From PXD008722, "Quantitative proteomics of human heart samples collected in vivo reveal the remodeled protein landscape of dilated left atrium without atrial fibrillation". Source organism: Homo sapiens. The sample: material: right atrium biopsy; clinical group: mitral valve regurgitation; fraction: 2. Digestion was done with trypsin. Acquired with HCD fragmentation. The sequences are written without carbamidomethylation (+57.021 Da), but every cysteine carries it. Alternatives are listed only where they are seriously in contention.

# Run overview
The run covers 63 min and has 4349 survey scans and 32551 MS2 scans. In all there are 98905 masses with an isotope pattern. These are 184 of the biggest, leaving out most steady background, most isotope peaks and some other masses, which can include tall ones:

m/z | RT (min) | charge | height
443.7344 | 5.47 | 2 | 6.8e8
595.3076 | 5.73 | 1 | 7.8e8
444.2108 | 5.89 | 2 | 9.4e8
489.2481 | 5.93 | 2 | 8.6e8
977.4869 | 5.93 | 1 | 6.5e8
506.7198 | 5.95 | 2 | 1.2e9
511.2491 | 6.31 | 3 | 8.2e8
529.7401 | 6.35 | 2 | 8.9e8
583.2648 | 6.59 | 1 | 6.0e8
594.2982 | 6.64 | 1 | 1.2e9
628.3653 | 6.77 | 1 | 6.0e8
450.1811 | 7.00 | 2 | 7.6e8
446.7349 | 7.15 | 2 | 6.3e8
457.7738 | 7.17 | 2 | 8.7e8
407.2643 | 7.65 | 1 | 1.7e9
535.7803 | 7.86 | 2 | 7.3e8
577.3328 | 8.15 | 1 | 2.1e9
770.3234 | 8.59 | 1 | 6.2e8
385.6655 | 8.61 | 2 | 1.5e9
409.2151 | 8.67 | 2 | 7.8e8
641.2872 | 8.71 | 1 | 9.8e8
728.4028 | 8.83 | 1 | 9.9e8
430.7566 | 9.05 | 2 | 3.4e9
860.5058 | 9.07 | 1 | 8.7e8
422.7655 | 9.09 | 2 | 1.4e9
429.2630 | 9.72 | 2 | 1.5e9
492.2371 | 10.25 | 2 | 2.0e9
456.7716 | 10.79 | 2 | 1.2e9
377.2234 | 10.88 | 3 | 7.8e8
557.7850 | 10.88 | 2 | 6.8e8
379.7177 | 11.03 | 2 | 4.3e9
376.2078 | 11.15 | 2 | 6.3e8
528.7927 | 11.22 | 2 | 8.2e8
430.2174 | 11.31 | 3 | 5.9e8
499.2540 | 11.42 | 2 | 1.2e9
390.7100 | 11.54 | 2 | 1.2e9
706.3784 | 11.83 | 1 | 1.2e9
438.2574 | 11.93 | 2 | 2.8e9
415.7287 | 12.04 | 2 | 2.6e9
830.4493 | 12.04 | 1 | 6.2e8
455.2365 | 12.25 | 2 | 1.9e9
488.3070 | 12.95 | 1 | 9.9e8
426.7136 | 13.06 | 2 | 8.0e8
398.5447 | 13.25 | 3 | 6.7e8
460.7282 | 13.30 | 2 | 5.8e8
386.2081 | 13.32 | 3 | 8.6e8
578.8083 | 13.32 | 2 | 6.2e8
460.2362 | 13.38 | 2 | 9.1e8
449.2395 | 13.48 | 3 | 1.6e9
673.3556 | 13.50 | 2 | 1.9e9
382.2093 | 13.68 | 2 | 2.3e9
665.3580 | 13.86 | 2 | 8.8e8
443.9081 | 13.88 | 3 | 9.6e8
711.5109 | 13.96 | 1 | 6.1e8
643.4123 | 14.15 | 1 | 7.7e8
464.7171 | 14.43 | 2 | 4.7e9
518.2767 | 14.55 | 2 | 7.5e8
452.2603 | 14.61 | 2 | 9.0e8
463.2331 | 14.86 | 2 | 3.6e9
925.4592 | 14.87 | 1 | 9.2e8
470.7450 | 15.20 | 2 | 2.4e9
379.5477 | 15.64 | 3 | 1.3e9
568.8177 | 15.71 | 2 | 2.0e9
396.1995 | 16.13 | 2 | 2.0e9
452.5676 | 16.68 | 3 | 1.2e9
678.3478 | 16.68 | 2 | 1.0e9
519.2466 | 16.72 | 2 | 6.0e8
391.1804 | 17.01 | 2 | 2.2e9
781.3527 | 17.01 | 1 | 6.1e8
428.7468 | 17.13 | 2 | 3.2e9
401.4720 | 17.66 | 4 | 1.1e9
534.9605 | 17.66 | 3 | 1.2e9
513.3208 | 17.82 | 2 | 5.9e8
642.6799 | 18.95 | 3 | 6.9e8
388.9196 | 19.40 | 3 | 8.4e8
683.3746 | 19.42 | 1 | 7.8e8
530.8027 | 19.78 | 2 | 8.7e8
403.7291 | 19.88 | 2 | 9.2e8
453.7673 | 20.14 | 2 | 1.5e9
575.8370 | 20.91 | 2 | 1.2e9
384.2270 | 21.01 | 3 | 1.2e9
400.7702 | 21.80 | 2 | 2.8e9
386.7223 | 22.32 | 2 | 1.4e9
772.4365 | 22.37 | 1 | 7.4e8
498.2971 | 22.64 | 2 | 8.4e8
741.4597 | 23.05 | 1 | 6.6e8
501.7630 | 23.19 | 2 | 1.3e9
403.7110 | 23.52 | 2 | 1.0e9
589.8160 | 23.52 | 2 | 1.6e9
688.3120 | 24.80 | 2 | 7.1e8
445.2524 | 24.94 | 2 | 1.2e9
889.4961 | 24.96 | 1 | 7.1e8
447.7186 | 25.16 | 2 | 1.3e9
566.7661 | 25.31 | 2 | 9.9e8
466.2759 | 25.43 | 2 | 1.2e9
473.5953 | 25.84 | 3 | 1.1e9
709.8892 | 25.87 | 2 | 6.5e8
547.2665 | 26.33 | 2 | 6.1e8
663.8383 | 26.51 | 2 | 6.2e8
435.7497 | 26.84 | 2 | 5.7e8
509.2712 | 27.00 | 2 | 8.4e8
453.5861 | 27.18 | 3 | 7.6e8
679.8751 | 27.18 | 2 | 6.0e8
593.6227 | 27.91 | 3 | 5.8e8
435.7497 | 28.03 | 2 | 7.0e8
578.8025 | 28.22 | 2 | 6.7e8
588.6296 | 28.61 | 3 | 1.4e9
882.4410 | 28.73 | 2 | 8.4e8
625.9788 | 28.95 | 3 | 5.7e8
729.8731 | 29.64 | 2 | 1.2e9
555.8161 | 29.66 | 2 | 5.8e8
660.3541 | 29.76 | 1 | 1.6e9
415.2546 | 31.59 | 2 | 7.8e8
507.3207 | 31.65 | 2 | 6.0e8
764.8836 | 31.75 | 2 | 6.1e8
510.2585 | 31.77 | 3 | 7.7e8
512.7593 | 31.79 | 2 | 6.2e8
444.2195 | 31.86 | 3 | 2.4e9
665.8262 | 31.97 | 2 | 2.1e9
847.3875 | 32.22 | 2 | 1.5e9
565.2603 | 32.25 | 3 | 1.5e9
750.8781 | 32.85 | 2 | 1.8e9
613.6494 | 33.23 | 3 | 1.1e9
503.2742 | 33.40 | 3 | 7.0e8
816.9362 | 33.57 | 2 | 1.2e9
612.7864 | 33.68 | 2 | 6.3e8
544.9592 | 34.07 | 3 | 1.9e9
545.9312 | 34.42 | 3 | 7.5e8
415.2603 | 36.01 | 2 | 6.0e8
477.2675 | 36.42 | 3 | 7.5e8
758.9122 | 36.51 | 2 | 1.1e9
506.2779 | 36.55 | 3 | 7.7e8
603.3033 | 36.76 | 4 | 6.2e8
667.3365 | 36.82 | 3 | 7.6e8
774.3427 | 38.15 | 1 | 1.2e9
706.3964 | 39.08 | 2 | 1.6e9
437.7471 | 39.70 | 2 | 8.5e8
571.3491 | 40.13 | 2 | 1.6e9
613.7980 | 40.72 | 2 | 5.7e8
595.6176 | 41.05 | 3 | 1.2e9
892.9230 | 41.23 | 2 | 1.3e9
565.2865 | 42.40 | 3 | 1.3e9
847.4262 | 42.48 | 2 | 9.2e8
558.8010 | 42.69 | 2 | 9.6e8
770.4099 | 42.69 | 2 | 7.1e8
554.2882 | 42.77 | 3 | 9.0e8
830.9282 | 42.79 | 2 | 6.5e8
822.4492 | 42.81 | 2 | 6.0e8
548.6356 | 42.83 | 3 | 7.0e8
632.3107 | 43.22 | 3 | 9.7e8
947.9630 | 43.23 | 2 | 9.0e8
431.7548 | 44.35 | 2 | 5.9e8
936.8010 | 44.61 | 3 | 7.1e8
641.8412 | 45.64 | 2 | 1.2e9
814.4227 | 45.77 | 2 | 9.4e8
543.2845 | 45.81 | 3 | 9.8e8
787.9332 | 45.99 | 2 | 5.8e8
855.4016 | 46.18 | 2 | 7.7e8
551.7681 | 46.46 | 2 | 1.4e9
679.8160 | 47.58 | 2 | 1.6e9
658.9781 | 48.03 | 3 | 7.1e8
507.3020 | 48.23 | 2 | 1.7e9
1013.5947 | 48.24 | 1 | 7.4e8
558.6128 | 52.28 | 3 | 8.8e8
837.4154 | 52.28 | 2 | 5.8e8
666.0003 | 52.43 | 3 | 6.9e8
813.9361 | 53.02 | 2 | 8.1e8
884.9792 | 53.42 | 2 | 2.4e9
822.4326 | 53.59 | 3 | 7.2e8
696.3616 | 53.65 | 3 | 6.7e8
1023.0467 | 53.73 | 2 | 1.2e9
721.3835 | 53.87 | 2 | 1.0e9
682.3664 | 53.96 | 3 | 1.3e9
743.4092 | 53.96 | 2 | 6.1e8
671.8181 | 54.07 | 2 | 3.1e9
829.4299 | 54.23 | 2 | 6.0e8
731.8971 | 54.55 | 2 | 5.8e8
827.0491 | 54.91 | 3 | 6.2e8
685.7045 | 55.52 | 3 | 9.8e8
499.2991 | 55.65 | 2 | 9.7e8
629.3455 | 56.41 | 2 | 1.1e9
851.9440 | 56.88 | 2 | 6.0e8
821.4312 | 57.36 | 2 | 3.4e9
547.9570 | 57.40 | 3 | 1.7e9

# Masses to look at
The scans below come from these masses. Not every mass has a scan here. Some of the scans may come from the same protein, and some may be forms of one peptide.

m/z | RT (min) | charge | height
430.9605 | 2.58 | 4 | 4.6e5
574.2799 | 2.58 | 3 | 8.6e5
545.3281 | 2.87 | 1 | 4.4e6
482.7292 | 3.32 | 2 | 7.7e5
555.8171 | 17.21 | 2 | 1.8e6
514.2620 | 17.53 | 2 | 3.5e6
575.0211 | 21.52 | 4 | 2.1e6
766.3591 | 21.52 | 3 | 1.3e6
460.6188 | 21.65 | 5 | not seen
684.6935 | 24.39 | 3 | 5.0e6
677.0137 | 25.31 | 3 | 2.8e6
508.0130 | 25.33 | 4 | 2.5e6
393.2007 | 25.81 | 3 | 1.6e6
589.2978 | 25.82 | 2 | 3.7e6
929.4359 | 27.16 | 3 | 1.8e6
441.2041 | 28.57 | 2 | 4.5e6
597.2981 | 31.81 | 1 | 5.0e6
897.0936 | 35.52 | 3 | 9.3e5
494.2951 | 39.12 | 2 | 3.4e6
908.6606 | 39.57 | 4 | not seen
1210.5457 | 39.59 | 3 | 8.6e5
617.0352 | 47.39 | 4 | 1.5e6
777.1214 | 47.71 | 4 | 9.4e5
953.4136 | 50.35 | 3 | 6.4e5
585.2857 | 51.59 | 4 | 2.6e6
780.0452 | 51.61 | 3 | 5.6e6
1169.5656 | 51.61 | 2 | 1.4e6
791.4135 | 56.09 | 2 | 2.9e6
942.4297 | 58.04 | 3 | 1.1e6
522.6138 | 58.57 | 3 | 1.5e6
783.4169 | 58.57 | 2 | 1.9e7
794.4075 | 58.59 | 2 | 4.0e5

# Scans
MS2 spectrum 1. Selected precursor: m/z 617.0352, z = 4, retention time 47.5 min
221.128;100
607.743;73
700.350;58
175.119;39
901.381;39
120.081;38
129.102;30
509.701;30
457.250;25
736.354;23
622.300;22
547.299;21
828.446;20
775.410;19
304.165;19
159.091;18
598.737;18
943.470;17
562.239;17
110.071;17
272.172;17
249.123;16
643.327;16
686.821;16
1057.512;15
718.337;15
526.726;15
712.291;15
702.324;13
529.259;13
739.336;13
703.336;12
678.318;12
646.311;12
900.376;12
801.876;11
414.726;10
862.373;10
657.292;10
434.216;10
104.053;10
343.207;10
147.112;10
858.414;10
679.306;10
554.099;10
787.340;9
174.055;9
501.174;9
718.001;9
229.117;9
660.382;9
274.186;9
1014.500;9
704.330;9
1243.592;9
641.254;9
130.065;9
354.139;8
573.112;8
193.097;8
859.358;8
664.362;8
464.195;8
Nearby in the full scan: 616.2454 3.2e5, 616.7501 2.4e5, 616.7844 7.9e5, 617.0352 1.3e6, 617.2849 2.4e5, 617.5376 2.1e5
ID: TFTDHM(ox)LMVEWNDKGWGQPR picked at isotope +1 - 0.95
From: Branched-chain-amino-acid aminotransferase, mitochondrial (BCAT2, O15382)
Peak assignments: 104.053 is immonium M, 110.071 is immonium H, 120.081 is immonium F, 159.091 is immonium W, 175.119 is y1, 221.128 is a2, 229.117 is VE internal, 249.123 is b2, 272.172 is y2, 354.139 is TDH internal, 414.726 is y7^2, 457.250 is y4, 501.174 is TDHM(ox) internal, 529.259 is y9^2, 622.300 is y10^2, 643.327 is y5, 686.821 is y11^2, 700.350 is y6, 736.354 is y12^2, 739.336 is y18^3, 801.876 is y13^2, 828.446 is y7, 858.414 is y14^2, 862.373 is b7, 943.470 is y8, 1057.512 is y9, 1243.592 is y10

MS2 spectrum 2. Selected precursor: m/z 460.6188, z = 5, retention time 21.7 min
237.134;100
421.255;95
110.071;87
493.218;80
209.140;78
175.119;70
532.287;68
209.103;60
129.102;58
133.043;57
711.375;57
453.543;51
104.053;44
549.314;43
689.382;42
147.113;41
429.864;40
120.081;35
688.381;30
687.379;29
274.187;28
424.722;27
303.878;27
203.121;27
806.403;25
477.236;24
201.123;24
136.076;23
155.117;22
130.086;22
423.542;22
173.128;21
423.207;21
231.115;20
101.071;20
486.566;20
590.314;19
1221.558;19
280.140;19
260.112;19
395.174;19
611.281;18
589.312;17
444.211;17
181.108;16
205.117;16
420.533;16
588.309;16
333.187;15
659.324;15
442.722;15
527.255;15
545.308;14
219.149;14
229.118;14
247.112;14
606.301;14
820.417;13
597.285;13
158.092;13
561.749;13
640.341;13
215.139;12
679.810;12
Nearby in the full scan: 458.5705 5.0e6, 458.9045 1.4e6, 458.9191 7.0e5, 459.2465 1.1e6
ID: HVPTSHPPHHCAVCMQFVR picked at isotope +2 - 0.99
From: E3 ubiquitin-protein ligase ARIH2 (ARIH2, O95376)
Peak assignments: 101.071 is immonium Q, 104.053 is immonium M, 110.071 is immonium H, 120.081 is immonium F, 133.043 is immonium C(cam), 158.092 is y1-17, 175.119 is y1, 209.140 is a2, 237.134 is b2, 274.187 is y2, 421.255 is y3, 429.864 is b11^3, 453.543 is b12^3, 486.566 is b13^3, 532.287 is y4-17, 549.314 is y4, 659.324 is b6, 679.810 is b12^2

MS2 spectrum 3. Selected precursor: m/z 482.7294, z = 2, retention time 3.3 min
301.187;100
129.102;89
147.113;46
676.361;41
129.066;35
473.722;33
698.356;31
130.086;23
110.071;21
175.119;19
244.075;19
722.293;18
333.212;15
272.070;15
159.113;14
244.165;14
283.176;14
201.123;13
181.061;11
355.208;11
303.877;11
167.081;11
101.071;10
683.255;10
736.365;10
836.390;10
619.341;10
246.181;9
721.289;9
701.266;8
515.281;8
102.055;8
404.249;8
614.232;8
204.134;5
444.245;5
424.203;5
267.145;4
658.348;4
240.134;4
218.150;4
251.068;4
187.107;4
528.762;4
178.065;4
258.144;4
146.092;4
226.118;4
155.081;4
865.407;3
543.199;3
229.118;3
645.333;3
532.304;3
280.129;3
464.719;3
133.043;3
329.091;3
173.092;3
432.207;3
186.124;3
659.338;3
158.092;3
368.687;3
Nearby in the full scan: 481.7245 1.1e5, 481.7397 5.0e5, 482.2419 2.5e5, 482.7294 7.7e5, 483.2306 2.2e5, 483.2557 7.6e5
ID: QCGSQASVK - 0.99
From: Conserved oligomeric Golgi complex subunit 2 (COG2, Q14746)
Peak assignments: 101.071 is a1, 129.102 is y1-18, 130.086 is y1-17, 133.043 is immonium C(cam), 147.113 is y1, 246.181 is y2, 258.144 is y5-17^2, 272.070 is b2-17, 329.091 is b3-17, 333.212 is y3, 404.249 is y4, 473.722 is prec-18^2, 515.281 is y5-17, 532.304 is y5, 543.199 is b5-18, 614.232 is b6-18, 619.341 is y6, 658.348 is y7-18, 659.338 is y7-17, 676.361 is y7, 701.266 is b7-18, 836.390 is y8

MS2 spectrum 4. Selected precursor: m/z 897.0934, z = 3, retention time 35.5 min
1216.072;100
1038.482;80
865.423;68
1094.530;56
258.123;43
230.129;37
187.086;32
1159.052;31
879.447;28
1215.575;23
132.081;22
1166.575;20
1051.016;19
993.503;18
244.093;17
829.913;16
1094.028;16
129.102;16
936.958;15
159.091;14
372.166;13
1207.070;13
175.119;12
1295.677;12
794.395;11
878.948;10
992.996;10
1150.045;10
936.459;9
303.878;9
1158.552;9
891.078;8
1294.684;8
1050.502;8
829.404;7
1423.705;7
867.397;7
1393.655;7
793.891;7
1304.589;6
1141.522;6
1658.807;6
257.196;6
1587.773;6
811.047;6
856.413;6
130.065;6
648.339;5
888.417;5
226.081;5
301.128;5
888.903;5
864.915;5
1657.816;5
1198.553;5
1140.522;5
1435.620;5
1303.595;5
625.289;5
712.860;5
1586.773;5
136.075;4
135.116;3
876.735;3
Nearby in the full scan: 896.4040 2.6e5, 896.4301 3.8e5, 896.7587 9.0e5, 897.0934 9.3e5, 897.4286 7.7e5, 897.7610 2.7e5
ID: AWNESDLDVAYEKKPSQTASYER picked at isotope +2 - 0.99
From: RelA-associated inhibitor (PPP1R13L, Q8WUF5)
Peak assignments: 136.075 is immonium Y, 159.091 is immonium W, 175.119 is y1, 226.081 is NE-18 internal, 230.129 is a2, 244.093 is NE internal, 257.196 is KK internal, 258.123 is b2, 301.128 is WN internal, 372.166 is b3, 625.289 is y5, 793.891 is y13^2, 794.395 is y13^2 isotope, 829.404 is y14^2, 864.915 is b15-18^2, 865.423 is b15-18^2 isotope, 878.948 is y15^2, 879.447 is y15^2 isotope, 936.459 is y16^2, 936.958 is y16^2 isotope, 992.996 is y17^2, 993.503 is y17^2 isotope, 1038.482 is y9, 1050.502 is y18^2, 1094.028 is y19^2, 1094.530 is y19^2 isotope, 1150.045 is y20-17^2, 1158.552 is y20^2, 1159.052 is y20^2 isotope, 1166.575 is y10, 1207.070 is y21-17^2, 1215.575 is y21^2, 1216.072 is y21^2 isotope, 1294.684 is y11, 1295.677 is y11 isotope, 1423.705 is y12, 1586.773 is y13, 1587.773 is y13 isotope, 1657.816 is y14, 1658.807 is y14 isotope

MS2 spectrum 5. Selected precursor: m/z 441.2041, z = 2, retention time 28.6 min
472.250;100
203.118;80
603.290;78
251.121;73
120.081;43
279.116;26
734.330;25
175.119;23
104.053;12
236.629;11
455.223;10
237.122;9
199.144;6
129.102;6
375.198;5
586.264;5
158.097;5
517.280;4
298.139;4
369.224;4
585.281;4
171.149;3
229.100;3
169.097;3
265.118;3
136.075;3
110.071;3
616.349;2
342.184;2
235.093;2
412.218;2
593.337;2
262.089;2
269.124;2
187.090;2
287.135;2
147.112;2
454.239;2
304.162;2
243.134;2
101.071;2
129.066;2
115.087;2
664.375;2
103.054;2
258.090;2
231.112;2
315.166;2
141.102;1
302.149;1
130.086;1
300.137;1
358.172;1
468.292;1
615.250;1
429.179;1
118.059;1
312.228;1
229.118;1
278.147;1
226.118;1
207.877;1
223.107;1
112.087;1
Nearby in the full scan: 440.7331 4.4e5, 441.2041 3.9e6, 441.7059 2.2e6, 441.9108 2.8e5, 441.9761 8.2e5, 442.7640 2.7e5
ID: FMMPAER - 0.99
From: Bifunctional peptidase and (3S)-lysyl hydroxylase JMJD7 (JMJD7, P0C870) (or a close relative)
Peak assignments: 104.053 is immonium M, 112.087 is immonium R-17, 120.081 is immonium F, 141.102 is PA-28 internal, 169.097 is PA internal, 175.119 is y1, 229.100 is MP internal, 236.629 is y4^2, 251.121 is a2, 279.116 is b2, 287.135 is y2-17, 298.139 is PAE internal, 300.137 is MPA internal, 302.149 is y5^2, 304.162 is y2, 358.172 is y3-17, 375.198 is y3, 429.179 is MPAE internal, 454.239 is y4-18, 455.223 is y4-17, 472.250 is y4, 585.281 is y5-18, 586.264 is y5-17, 603.290 is y5, 734.330 is y6

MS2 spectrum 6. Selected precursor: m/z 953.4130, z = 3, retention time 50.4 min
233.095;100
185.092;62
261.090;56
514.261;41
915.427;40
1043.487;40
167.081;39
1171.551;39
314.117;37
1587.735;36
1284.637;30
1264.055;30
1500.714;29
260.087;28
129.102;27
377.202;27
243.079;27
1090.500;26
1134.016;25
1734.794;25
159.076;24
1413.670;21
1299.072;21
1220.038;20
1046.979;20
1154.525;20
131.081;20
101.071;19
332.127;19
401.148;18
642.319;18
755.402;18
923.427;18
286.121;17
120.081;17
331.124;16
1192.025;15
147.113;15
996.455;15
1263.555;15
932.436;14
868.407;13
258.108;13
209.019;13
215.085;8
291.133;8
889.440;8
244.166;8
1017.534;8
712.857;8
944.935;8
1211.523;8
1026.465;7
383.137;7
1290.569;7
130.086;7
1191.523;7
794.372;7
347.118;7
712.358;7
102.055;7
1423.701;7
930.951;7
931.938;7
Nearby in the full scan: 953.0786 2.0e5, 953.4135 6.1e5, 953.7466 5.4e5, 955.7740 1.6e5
ID: EMASGDSSTEQFSSELQQCLQHTEK picked at isotope +1 - 0.99
From: Dystonin (DST, Q03001)
Peak assignments: 101.071 is immonium Q, 102.055 is a1, 120.081 is immonium F, 129.102 is y1-18, 130.086 is y1-17, 131.081 is AS-28 internal, 147.113 is y1, 159.076 is AS internal, 233.095 is a2, 243.079 is b2-18, 258.108 is EQ internal, 260.087 is SGD internal, 261.090 is b2, 314.117 is b3-18, 331.124 is ASGD internal, 332.127 is b3, 347.118 is SGDS internal, 377.202 is y3, 401.148 is b4-18, 514.261 is y4, 642.319 is y5, 755.402 is y6, 794.372 is y13^2, 915.427 is y7, 923.427 is y15-17^2, 931.938 is y15^2, 932.436 is y15^2 isotope, 996.455 is y16^2, 1026.465 is y8-17, 1043.487 is y8, 1046.979 is y17^2, 1090.500 is y18^2, 1134.016 is y19^2, 1154.525 is y9-17, 1171.551 is y9, 1191.523 is y20^2, 1192.025 is y20^2 isotope, 1211.523 is y21-17^2, 1220.038 is y21^2, 1263.555 is y22^2, 1264.055 is y22^2 isotope, 1284.637 is y10, 1290.569 is y23-17^2, 1299.072 is y23^2, 1413.670 is y11, 1500.714 is y12, 1587.735 is y13, 1734.794 is y14

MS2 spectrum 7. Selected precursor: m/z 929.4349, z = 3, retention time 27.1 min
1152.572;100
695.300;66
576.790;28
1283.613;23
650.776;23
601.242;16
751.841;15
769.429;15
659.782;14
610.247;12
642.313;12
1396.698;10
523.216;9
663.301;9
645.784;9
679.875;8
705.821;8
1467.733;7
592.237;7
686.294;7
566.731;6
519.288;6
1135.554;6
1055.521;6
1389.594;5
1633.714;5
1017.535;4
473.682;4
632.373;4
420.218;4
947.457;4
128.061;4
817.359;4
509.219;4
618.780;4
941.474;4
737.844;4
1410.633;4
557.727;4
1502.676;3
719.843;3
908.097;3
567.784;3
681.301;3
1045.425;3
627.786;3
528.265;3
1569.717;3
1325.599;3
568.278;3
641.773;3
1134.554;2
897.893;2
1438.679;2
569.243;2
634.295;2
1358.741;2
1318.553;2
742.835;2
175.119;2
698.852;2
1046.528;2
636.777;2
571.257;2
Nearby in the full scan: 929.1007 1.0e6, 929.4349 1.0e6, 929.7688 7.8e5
ID: TM(ox)HGHDHNVSSVAIMPNGDHIVSASR picked at isotope +1 - 0.90
From: Platelet-activating factor acetylhydrolase IB subunit beta (PAFAH1B1, P43034)
Peak assignments: 175.119 is y1, 420.218 is y4, 473.682 is b8^2, 519.288 is y5, 523.216 is b9^2, 528.265 is y10^2, 557.727 is b10-18^2, 566.731 is b10^2, 567.784 is y11-18^2, 568.278 is y11-17^2, 576.790 is y11^2, 601.242 is b11-18^2, 610.247 is b11^2, 632.373 is y6, 634.295 is PNGDHI internal, 642.313 is y12^2, 650.776 is b12-18^2, 659.782 is b12^2, 686.294 is b13-18^2, 695.300 is b13^2, 698.852 is y13^2, 742.835 is b14-18^2, 751.841 is b14^2, 769.429 is y7, 817.359 is b15^2, 941.474 is y9, 1045.425 is b9, 1055.521 is y10, 1134.554 is y11-18, 1135.554 is y11-17, 1152.572 is y11, 1283.613 is y12, 1318.553 is b12, 1325.599 is b13-64, 1389.594 is b13, 1396.698 is y13, 1438.679 is b14-64, 1467.733 is y14, 1502.676 is b14, 1569.717 is b15-64, 1633.714 is b15

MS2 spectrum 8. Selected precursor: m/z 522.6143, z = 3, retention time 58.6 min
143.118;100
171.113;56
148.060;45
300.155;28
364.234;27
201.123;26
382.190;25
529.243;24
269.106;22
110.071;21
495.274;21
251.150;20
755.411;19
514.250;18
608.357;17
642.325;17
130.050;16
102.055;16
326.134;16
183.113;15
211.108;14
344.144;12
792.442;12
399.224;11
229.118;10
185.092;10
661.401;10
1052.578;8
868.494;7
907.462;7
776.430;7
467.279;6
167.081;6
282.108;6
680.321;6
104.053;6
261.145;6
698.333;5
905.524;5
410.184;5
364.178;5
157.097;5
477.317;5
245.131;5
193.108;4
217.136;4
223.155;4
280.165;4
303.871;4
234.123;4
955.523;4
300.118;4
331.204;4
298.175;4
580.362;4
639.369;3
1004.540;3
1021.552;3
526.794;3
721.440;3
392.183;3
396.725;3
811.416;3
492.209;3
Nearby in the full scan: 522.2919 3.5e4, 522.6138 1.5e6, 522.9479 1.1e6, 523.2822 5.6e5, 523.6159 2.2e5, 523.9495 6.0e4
ID: AVEVDPSLLLHMLE - 0.99
From: Death domain-containing protein CRADD (CRADD, P78560)
Peak assignments: 102.055 is immonium E, 104.053 is immonium M, 110.071 is immonium H, 130.050 is y1-18, 143.118 is a2, 148.060 is y1, 157.097 is PS-28 internal, 167.081 is PS-18 internal, 171.113 is b2, 183.113 is SL-18 internal, 185.092 is PS internal, 201.123 is SL internal, 211.108 is VE-18 internal, 217.136 is ML-28 internal, 223.155 is LH-28 internal, 229.118 is VE internal, 245.131 is ML internal, 251.150 is LH internal, 261.145 is y2, 269.106 is HM internal, 280.165 is PSL-18 internal, 282.108 is DPS-18 internal, 298.175 is PSL internal, 300.118 is DPS internal, 300.155 is b3, 326.134 is EVD-18 internal, 344.144 is EVD internal, 364.234 is LLH internal, 382.190 is LHM internal, 392.183 is y3, 399.224 is b4, 477.317 is LLLH internal, 495.274 is LLHM internal, 514.250 is b5, 526.794 is y9^2, 529.243 is y4, 642.325 is y5, 661.401 is PSLLLH internal, 680.321 is b7-18, 698.333 is b7, 755.411 is y6, 811.416 is b8, 868.494 is y7, 955.523 is y8, 1052.578 is y9

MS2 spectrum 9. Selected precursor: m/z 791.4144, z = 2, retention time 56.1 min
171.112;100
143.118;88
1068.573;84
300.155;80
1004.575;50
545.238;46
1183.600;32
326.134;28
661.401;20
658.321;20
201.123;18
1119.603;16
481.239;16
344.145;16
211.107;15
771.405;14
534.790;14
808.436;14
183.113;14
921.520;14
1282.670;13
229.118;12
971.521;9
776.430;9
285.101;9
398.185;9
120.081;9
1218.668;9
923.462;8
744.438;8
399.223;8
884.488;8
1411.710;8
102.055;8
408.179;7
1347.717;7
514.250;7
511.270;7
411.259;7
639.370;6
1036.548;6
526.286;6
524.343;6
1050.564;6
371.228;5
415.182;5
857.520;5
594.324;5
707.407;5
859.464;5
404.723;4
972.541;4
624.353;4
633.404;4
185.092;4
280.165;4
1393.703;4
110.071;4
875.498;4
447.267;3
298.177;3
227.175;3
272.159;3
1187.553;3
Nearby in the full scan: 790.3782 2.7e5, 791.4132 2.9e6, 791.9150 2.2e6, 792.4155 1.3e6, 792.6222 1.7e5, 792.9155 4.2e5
Compared with scan 8, this peptide measures about 15.99 Da heavier. Shared peaks include that scan's b2, b3, b4 and b5. Shifted by that mass: that scan's y3 to 408.179, y4 to 545.238, y5 to 658.321, y6 to 771.405, y7 to 884.488.
ID: AVEVDPSLLLHM(ox)LE - 0.99
From: Death domain-containing protein CRADD (CRADD, P78560)
Peak assignments: 102.055 is immonium E, 110.071 is immonium H, 143.118 is a2, 171.112 is b2, 183.113 is SL-18 internal, 185.092 is PS internal, 201.123 is SL internal, 211.107 is VE-18 internal, 227.175 is LL internal, 229.118 is VE internal, 272.159 is a3, 280.165 is PSL-18 internal, 285.101 is HM(ox) internal, 298.177 is PSL internal, 300.155 is b3, 326.134 is EVD-18 internal, 344.145 is EVD internal, 371.228 is a4, 398.185 is LHM(ox) internal, 399.223 is b4, 408.179 is y3, 411.259 is PSLL internal, 481.239 is y4-64, 511.270 is LLHM(ox) internal, 514.250 is b5, 524.343 is PSLLL internal, 534.790 is y9^2, 545.238 is y4, 594.324 is y5-64, 658.321 is y5, 661.401 is PSLLLH internal, 707.407 is y6-64, 771.405 is y6, 884.488 is y7, 971.521 is y8, 1004.575 is y9-64, 1050.564 is y9-18, 1068.573 is y9, 1119.603 is y10-64, 1183.600 is y10, 1218.668 is y11-64, 1282.670 is y11, 1347.717 is y12-64, 1393.703 is y12-18, 1411.710 is y12

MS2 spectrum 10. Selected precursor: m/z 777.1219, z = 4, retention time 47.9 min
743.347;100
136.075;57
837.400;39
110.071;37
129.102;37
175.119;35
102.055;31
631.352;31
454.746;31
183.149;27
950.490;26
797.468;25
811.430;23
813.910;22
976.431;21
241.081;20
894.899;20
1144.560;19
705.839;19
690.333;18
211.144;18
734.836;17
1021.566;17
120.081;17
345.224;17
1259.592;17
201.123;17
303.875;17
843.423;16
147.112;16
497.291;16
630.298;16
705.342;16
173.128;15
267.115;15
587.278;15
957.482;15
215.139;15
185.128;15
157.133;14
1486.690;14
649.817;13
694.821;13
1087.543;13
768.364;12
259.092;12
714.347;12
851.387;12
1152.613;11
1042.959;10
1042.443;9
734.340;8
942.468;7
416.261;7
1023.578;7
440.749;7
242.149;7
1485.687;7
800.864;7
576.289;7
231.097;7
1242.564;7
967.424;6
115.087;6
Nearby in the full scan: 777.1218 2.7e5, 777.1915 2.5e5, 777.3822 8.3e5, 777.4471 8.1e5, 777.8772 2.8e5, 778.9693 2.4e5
ID: no confident match

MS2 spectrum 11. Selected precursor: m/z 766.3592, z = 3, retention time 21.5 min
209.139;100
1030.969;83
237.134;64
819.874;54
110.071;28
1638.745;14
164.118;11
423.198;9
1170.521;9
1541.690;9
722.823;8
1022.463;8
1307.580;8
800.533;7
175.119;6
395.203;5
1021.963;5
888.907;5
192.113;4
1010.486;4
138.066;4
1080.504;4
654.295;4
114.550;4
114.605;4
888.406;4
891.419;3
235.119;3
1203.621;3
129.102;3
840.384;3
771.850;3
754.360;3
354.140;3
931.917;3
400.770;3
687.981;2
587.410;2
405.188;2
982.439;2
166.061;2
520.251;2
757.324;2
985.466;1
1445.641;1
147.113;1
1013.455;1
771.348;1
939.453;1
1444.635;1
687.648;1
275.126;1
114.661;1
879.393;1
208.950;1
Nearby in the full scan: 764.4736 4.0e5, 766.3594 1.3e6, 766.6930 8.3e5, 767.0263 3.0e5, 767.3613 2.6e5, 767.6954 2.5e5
ID: HVPTSHPPHHCAVCMQFVR - 0.99
From: E3 ubiquitin-protein ligase ARIH2 (ARIH2, O95376)
Peak assignments: 110.071 is immonium H, 175.119 is y1, 209.139 is a2, 235.119 is HP internal, 237.134 is b2, 275.126 is HH internal, 423.198 is PTSH internal, 520.251 is PTSHP internal, 654.295 is y10^2, 687.648 is y17^3, 687.981 is y17^3 isotope, 722.823 is y11^2, 771.348 is y12^2, 819.874 is y13^2, 840.384 is y6, 888.406 is y14^2, 888.907 is y14^2 isotope, 931.917 is y15^2, 939.453 is y7, 982.439 is y16^2, 1010.486 is y8, 1021.963 is y17-18^2, 1022.463 is y17-17^2, 1030.969 is y17^2, 1080.504 is y18^2, 1170.521 is y9, 1307.580 is y10, 1444.635 is y11, 1445.641 is y11 isotope, 1541.690 is y12, 1638.745 is y13

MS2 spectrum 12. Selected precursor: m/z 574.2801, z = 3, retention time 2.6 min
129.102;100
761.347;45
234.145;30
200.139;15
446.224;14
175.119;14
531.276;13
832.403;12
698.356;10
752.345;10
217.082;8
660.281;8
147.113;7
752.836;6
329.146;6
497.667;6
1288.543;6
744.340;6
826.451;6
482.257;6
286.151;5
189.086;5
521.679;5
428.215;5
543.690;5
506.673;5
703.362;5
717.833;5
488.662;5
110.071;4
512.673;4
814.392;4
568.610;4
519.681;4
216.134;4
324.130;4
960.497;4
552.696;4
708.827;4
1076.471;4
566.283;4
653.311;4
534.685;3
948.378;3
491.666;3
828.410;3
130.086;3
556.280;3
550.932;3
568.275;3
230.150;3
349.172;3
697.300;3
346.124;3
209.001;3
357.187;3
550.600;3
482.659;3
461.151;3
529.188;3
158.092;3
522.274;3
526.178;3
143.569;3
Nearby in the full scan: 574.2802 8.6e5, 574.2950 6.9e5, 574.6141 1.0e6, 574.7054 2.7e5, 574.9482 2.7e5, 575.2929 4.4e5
ID: AKSEEN(deam)TKEEKPDSK - 0.98
From: Hsc70-interacting protein (ST13, P50502) (or a close relative)
Peak assignments: 129.102 is y1-18, 130.086 is y1-17, 147.113 is y1, 189.086 is SE-28 internal, 200.139 is b2, 216.134 is y2-18, 217.082 is SE internal, 230.150 is TK internal, 234.145 is y2, 346.124 is SEE internal, 349.172 is y3, 428.215 is y4-18, 446.224 is y4, 461.151 is SEEN(deam) internal, 522.274 is y9-18^2, 531.276 is y9^2, 550.600 is y14^3, 550.932 is y14^3 isotope, 568.275 is prec-18^3, 568.610 is prec-18^3 isotope, 653.311 is y11^2, 660.281 is b6, 703.362 is y6, 708.827 is y12-18^2, 717.833 is y12^2, 744.340 is b13^2, 752.345 is y13-18^2, 752.836 is y13-17^2, 761.347 is y13^2, 814.392 is y7-18, 832.403 is y7, 960.497 is y8

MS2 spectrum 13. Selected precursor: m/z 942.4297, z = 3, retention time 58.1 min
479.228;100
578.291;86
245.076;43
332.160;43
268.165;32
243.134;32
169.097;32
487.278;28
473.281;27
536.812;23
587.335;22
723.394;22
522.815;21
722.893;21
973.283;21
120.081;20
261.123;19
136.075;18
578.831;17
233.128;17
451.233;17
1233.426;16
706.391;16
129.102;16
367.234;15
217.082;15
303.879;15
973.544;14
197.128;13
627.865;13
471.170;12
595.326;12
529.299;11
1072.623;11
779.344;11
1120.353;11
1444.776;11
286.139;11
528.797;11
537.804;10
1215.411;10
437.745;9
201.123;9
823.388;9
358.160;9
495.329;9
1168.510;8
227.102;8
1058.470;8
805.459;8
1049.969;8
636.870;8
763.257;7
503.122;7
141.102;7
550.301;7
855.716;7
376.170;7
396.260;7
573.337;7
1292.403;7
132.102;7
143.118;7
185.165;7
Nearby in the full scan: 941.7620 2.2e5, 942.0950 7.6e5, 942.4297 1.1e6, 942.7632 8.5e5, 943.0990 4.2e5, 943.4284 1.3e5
ID: none found

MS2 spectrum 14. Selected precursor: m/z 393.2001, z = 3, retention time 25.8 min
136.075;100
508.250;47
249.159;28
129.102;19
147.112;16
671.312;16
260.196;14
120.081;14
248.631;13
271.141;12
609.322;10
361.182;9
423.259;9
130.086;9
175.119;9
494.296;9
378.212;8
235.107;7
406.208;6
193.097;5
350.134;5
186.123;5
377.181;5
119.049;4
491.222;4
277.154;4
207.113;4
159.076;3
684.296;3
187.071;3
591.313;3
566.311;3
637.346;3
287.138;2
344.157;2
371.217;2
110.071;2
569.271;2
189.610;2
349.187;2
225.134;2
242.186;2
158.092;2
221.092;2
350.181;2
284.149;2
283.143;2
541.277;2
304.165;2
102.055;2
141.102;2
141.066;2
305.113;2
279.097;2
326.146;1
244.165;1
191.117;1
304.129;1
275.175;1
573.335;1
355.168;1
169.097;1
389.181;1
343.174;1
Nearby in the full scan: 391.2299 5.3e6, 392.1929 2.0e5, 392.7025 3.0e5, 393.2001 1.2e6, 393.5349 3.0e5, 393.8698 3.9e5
ID: GKGYYDAYLK - 0.99
From: 5-formyltetrahydrofolate cyclo-ligase (MTHFS, P49914)
Peak assignments: 129.102 is y1-18, 130.086 is y1-17, 136.075 is immonium Y, 147.112 is y1, 159.076 is DA-28 internal, 169.097 is b2-17, 186.123 is b2, 187.071 is DA internal, 193.097 is GY-28 internal, 207.113 is AY-28 internal, 221.092 is GY internal, 225.134 is b3-18, 235.107 is AY internal, 242.186 is y2-18, 249.159 is YL-28 internal, 260.196 is y2, 277.154 is YL internal, 279.097 is YD internal, 349.187 is KGY internal, 350.134 is YDA internal, 378.212 is a4, 389.181 is b4-17, 406.208 is b4, 423.259 is y3, 494.296 is y4, 541.277 is a5, 569.271 is b5, 591.313 is y5-18, 609.322 is y5, 684.296 is b6

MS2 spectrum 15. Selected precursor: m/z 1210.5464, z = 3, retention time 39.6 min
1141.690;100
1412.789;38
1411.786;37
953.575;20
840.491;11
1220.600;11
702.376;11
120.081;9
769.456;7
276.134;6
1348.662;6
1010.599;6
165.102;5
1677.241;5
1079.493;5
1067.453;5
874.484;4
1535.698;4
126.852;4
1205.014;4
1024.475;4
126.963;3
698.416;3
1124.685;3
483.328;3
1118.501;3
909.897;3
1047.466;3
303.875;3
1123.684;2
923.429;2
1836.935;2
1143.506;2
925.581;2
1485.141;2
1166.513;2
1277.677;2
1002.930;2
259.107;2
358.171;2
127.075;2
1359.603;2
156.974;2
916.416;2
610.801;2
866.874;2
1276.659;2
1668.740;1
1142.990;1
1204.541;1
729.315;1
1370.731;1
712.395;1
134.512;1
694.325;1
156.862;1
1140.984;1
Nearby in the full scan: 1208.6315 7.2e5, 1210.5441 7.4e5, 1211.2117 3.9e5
ID: FQPSTVHDYRQEEDVFDGEEPVTTQTSEETK picked at isotope +1 - 0.90
From: Dystonin (DST, Q03001)
Peak assignments: 120.081 is immonium F, 259.107 is b2-17, 276.134 is b2, 610.801 is y11^2, 694.325 is y6, 866.874 is b14^2, 916.416 is b15^2, 923.429 is y8, 1024.475 is y9, 1047.466 is b17^2, 1067.453 is b18-17^2, 1118.501 is y29^3, 1204.541 is prec-17^3, 1205.014 is b20^2, 1220.600 is y11, 1485.141 is y25^2, 1535.698 is y14, 1668.740 is y29-17^2, 1677.241 is y29^2

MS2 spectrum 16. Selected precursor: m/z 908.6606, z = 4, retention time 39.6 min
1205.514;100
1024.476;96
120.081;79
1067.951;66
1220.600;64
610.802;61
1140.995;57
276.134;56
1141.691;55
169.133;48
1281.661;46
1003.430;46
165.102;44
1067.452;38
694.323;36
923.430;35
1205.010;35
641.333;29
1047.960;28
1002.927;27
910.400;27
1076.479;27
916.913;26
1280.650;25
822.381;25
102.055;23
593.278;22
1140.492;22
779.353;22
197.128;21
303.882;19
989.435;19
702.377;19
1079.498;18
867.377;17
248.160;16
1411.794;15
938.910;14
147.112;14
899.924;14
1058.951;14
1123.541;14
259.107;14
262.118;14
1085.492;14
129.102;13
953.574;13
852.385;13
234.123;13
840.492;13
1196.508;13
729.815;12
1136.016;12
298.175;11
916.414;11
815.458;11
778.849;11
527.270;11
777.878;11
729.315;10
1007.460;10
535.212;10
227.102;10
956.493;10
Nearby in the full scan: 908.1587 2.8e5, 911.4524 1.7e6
ID: FQPSTVHDYRQEEDVFDGEEPVTTQTSEETK picked at isotope +3 - 0.45 or FQPSTVHDYRQ(deam)EEDVFDGEEPVTTQTSEETK picked at isotope +2 - 0.45
From: Dystonin (DST, Q03001)
Peak assignments (top candidate): 102.055 is immonium E, 120.081 is immonium F, 129.102 is y1-18, 147.112 is y1, 248.160 is y2, 259.107 is b2-17, 276.134 is b2, 298.175 is PVT internal, 593.278 is y5, 610.802 is y11^2, 694.323 is y6, 822.381 is y7, 916.414 is b15^2, 916.913 is b15^2 isotope, 923.430 is y8, 1024.476 is y9, 1067.452 is b18-17^2, 1067.951 is b18-17^2 isotope, 1123.541 is y10, 1140.492 is b19^2, 1140.995 is b19^2 isotope, 1196.508 is b20-17^2, 1205.010 is b20^2, 1205.514 is b20^2 isotope, 1220.600 is y11

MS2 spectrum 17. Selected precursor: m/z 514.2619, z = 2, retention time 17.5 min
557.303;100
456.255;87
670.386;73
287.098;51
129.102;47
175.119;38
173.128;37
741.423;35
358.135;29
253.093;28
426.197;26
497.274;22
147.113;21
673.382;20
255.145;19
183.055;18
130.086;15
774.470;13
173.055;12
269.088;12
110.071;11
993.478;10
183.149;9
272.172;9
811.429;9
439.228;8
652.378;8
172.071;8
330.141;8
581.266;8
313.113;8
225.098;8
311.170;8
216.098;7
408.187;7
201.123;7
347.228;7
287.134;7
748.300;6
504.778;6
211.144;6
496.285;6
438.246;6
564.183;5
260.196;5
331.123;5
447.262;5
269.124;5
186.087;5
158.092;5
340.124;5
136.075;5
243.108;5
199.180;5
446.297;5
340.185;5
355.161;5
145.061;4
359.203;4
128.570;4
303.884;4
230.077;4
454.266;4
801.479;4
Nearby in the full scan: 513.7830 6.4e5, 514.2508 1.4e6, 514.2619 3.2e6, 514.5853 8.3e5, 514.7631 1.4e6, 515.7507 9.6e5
ID: DGNALTPSPR - 0.99
From: Obscurin-like protein 1 (OBSL1, O75147)
Peak assignments: 145.061 is a2, 158.092 is y1-17, 172.071 is GN internal, 173.055 is b2, 175.119 is y1, 186.087 is NA internal, 243.108 is GNA internal, 255.145 is y2-17, 269.088 is b3-18, 272.172 is y2, 287.098 is b3, 330.141 is a4, 340.124 is b4-18, 358.135 is b4, 359.203 is y3, 438.246 is y4-18, 439.228 is y4-17, 456.255 is y4, 557.303 is y5, 652.378 is y6-18, 670.386 is y6, 741.423 is y7

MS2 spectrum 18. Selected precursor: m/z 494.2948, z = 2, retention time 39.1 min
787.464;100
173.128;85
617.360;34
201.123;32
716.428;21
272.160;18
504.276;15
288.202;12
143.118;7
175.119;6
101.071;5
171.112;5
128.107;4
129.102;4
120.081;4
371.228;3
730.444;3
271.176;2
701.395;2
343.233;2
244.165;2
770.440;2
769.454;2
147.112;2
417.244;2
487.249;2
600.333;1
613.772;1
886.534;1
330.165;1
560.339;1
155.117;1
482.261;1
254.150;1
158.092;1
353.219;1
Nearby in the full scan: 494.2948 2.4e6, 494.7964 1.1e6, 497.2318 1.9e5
ID: TVAVLSELR - 0.99
From: Obscurin-like protein 1 (OBSL1, O75147)
Peak assignments: 143.118 is VA-28 internal, 158.092 is y1-17, 171.112 is VA internal, 173.128 is a2, 175.119 is y1, 201.123 is b2, 244.165 is a3, 254.150 is b3-18, 271.176 is y2-17, 272.160 is b3, 288.202 is y2, 330.165 is LSE internal, 343.233 is a4, 353.219 is b4-18, 371.228 is b4, 417.244 is y3, 487.249 is y4-17, 504.276 is y4, 600.333 is y5-17, 617.360 is y5, 716.428 is y6, 769.454 is y7-18, 770.440 is y7-17, 787.464 is y7, 886.534 is y8

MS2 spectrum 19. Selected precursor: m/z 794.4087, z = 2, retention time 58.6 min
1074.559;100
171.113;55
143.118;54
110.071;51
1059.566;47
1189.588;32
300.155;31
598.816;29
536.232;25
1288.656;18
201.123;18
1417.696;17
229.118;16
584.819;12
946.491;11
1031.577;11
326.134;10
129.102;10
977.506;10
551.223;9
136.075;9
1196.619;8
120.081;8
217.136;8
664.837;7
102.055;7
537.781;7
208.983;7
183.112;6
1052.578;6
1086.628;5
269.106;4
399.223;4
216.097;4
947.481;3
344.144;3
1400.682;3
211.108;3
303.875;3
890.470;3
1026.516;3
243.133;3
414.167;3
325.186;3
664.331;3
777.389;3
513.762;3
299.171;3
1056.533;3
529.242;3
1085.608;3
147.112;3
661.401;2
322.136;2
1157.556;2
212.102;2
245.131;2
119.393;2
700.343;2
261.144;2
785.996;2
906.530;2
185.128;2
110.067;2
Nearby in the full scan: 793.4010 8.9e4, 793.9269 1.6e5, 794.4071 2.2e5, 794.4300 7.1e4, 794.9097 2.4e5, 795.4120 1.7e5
ID: no reliable match

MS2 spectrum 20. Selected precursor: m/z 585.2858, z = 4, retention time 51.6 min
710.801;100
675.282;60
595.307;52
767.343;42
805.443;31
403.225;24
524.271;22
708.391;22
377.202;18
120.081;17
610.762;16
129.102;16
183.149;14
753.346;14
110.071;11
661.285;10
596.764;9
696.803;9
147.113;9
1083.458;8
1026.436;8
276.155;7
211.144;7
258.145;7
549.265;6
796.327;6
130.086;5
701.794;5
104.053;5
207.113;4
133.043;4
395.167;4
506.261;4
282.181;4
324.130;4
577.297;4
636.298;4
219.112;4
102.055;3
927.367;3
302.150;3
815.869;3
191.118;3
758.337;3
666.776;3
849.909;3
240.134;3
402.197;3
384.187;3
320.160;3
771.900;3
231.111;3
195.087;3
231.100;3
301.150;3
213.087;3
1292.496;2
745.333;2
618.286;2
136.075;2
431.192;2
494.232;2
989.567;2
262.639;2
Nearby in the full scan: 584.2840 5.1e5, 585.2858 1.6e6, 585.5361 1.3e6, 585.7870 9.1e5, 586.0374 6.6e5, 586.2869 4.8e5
ID: KGDTFSCMVGHEALPLAFTQ(deam)K - 0.99
From: Immunoglobulin heavy constant alpha 1 (IGHA1, P01876)
Peak assignments: 102.055 is immonium E, 104.053 is immonium M, 110.071 is immonium H, 120.081 is immonium F, 129.102 is y1-18, 130.086 is y1-17, 133.043 is immonium C(cam), 147.113 is y1, 183.149 is LP-28 internal, 191.118 is AF-28 internal, 195.087 is GH internal, 211.144 is LP internal, 219.112 is AF internal, 258.145 is y2-18, 262.639 is y4^2, 276.155 is y2, 282.181 is ALP internal, 301.150 is b3, 302.150 is AFT-18 internal, 320.160 is AFT internal, 324.130 is GHE internal, 377.202 is y3, 384.187 is b4-18, 395.167 is GHEA internal, 402.197 is b4, 403.225 is y7^2, 506.261 is y4-18, 524.271 is y4, 549.265 is b5, 577.297 is y5-18, 595.307 is y5, 610.762 is b11^2, 618.286 is b6-18, 636.298 is b6, 675.282 is b12^2, 701.794 is b13-18^2, 708.391 is y6, 710.801 is b13^2, 758.337 is b14-18^2, 767.343 is b14^2, 771.900 is y14^2, 796.327 is b7, 805.443 is y7, 815.869 is b15^2, 927.367 is b8, 989.567 is y9, 1026.436 is b9, 1083.458 is b10

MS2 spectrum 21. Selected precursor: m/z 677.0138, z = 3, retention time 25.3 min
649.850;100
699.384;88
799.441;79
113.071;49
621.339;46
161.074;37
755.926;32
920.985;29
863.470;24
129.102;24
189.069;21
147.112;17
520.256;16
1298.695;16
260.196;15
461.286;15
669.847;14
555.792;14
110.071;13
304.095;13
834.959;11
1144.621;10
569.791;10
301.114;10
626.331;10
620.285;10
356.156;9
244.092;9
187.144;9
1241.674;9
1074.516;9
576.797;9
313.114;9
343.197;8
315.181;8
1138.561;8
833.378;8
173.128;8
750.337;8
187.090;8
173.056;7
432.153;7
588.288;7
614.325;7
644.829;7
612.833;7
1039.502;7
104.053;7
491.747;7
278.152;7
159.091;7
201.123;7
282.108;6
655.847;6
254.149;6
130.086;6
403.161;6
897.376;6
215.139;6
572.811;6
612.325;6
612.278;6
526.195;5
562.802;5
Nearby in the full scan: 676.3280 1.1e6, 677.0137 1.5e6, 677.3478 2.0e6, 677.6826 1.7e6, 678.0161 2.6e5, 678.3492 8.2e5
ID: GMDGASIVGPP(ox)GPRGPP(ox)GHIK - 0.55
From: Collagen alpha-1(XV) chain (COL15A1, P39059), if the peptide is right
Peak assignments: 104.053 is immonium M, 110.071 is immonium H, 129.102 is y1-18, 130.086 is y1-17, 147.112 is y1, 161.074 is a2, 173.056 is DG internal, 173.128 is SI-28 internal, 189.069 is b2, 201.123 is SI internal, 244.092 is DGA internal, 254.149 is VGP internal, 260.196 is y2, 304.095 is b3, 432.153 is b5, 572.811 is y11^2, 614.325 is y19^3, 621.339 is y12^2, 649.850 is y13^2, 699.384 is y14^2, 755.926 is y15^2, 799.441 is y16^2, 834.959 is y17^2, 863.470 is y18^2, 920.985 is y19^2, 1144.621 is y11, 1241.674 is y12, 1298.695 is y13

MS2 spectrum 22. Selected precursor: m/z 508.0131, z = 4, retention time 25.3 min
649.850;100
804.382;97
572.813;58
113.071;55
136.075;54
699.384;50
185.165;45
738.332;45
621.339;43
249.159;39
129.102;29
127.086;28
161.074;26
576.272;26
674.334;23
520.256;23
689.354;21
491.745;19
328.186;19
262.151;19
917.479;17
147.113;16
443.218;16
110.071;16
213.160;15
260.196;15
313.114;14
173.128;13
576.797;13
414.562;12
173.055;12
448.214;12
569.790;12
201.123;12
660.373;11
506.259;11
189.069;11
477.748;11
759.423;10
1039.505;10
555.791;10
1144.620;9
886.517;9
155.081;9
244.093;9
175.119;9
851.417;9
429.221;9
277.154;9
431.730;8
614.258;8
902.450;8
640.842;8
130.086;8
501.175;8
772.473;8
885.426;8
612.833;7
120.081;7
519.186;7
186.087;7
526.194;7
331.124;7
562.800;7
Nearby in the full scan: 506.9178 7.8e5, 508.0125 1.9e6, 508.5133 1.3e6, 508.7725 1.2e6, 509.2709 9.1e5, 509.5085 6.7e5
ID: GMDGASIVGPP(ox)GPRGPP(ox)GHIK - 0.30
From: Collagen alpha-1(XV) chain (COL15A1, P39059), if the peptide is right
Peak assignments: 110.071 is immonium H, 129.102 is y1-18, 130.086 is y1-17, 147.113 is y1, 161.074 is a2, 189.069 is b2, 244.093 is DGA internal, 260.196 is y2, 331.124 is DGAS internal, 414.562 is y12^3, 501.175 is b6-18, 519.186 is b6, 572.813 is y11^2, 612.833 is y12-17^2, 614.258 is b7-18, 621.339 is y12^2, 649.850 is y13^2, 699.384 is y14^2, 1144.620 is y11

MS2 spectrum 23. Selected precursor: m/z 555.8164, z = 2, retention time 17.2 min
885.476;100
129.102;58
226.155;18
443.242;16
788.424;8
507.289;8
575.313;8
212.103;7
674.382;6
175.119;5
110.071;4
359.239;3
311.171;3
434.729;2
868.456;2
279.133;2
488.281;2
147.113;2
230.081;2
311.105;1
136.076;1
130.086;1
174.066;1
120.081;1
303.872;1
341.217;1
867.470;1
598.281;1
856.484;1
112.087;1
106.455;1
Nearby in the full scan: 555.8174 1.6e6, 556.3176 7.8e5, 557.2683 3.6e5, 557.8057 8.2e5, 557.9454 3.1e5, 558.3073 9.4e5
ID: PKPNVSEALR - 0.99
From: Alpha-ketoglutarate dehydrogenase component 4 (KGD4, P82909)
Peak assignments: 112.087 is immonium R-17, 175.119 is y1, 212.103 is PN internal, 226.155 is b2, 311.171 is PNV internal, 359.239 is y3, 434.729 is y8-17^2, 443.242 is y8^2, 488.281 is y4, 507.289 is y9^2, 575.313 is y5, 598.281 is PNVSEA internal, 674.382 is y6, 788.424 is y7, 867.470 is y8-18, 868.456 is y8-17, 885.476 is y8

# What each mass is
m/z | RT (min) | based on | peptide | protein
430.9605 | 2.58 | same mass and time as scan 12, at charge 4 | AKSEEN(deam)TKEEKPDSK | ST13 (or a close relative)
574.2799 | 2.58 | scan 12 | AKSEEN(deam)TKEEKPDSK | ST13 (or a close relative)
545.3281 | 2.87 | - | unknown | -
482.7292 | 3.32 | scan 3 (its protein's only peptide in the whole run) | QCGSQASVK | COG2 (rests on one peptide)
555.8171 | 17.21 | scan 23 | PKPNVSEALR | KGD4
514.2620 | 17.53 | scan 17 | DGNALTPSPR | OBSL1
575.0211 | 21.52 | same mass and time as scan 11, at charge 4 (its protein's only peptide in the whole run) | HVPTSHPPHHCAVCMQFVR | ARIH2 (rests on one peptide)
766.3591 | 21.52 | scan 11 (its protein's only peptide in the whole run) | HVPTSHPPHHCAVCMQFVR | ARIH2 (rests on one peptide)
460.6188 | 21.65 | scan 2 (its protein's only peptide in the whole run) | HVPTSHPPHHCAVCMQFVR picked at isotope +2 | ARIH2 (rests on one peptide)
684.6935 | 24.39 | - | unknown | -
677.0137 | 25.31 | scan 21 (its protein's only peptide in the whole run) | GMDGASIVGPP(ox)GPRGPP(ox)GHIK (uncertain) | COL15A1, if the peptide is right (rests on one peptide)
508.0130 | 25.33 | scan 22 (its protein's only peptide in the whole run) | GMDGASIVGPP(ox)GPRGPP(ox)GHIK (only a guess) | COL15A1, if the peptide is right (rests on one peptide)
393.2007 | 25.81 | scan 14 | GKGYYDAYLK | MTHFS
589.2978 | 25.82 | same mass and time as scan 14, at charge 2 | GKGYYDAYLK | MTHFS
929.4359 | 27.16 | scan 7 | TM(ox)HGHDHNVSSVAIMPNGDHIVSASR picked at isotope +1 | PAFAH1B1
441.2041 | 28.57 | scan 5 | FMMPAER | JMJD7 (or a close relative)
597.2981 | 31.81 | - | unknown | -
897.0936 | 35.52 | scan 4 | AWNESDLDVAYEKKPSQTASYER picked at isotope +2 | PPP1R13L
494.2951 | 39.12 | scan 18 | TVAVLSELR | OBSL1
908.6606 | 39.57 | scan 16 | FQPSTVHDYRQEEDVFDGEEPVTTQTSEETK picked at isotope +3 (uncertain) | DST
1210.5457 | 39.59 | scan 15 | FQPSTVHDYRQEEDVFDGEEPVTTQTSEETK picked at isotope +1 | DST
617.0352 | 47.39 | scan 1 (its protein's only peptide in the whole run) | TFTDHM(ox)LMVEWNDKGWGQPR picked at isotope +1 | BCAT2 (rests on one peptide)
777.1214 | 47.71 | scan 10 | unknown | -
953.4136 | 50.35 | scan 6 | EMASGDSSTEQFSSELQQCLQHTEK picked at isotope +1 | DST
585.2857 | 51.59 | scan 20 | KGDTFSCMVGHEALPLAFTQ(deam)K | IGHA1
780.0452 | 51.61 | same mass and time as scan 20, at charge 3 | KGDTFSCMVGHEALPLAFTQ(deam)K | IGHA1
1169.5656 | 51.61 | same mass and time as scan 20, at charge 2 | KGDTFSCMVGHEALPLAFTQ(deam)K | IGHA1
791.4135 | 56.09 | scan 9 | AVEVDPSLLLHM(ox)LE | CRADD
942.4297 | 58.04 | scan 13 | unknown | -
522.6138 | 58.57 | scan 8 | AVEVDPSLLLHMLE | CRADD
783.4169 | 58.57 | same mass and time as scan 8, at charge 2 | AVEVDPSLLLHMLE | CRADD
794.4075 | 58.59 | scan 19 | unknown | -

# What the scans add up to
- Scans 6, 15 and 16: 2 peptides of Dystonin (DST, Q03001). These scans cover residues 1957-1987 and 3376-3400 of its 7570 residues.
- Scans 17 and 18: 2 peptides of Obscurin-like protein 1 (OBSL1, O75147). These scans cover residues 1664-1673 and 1718-1726 of its 1896 residues.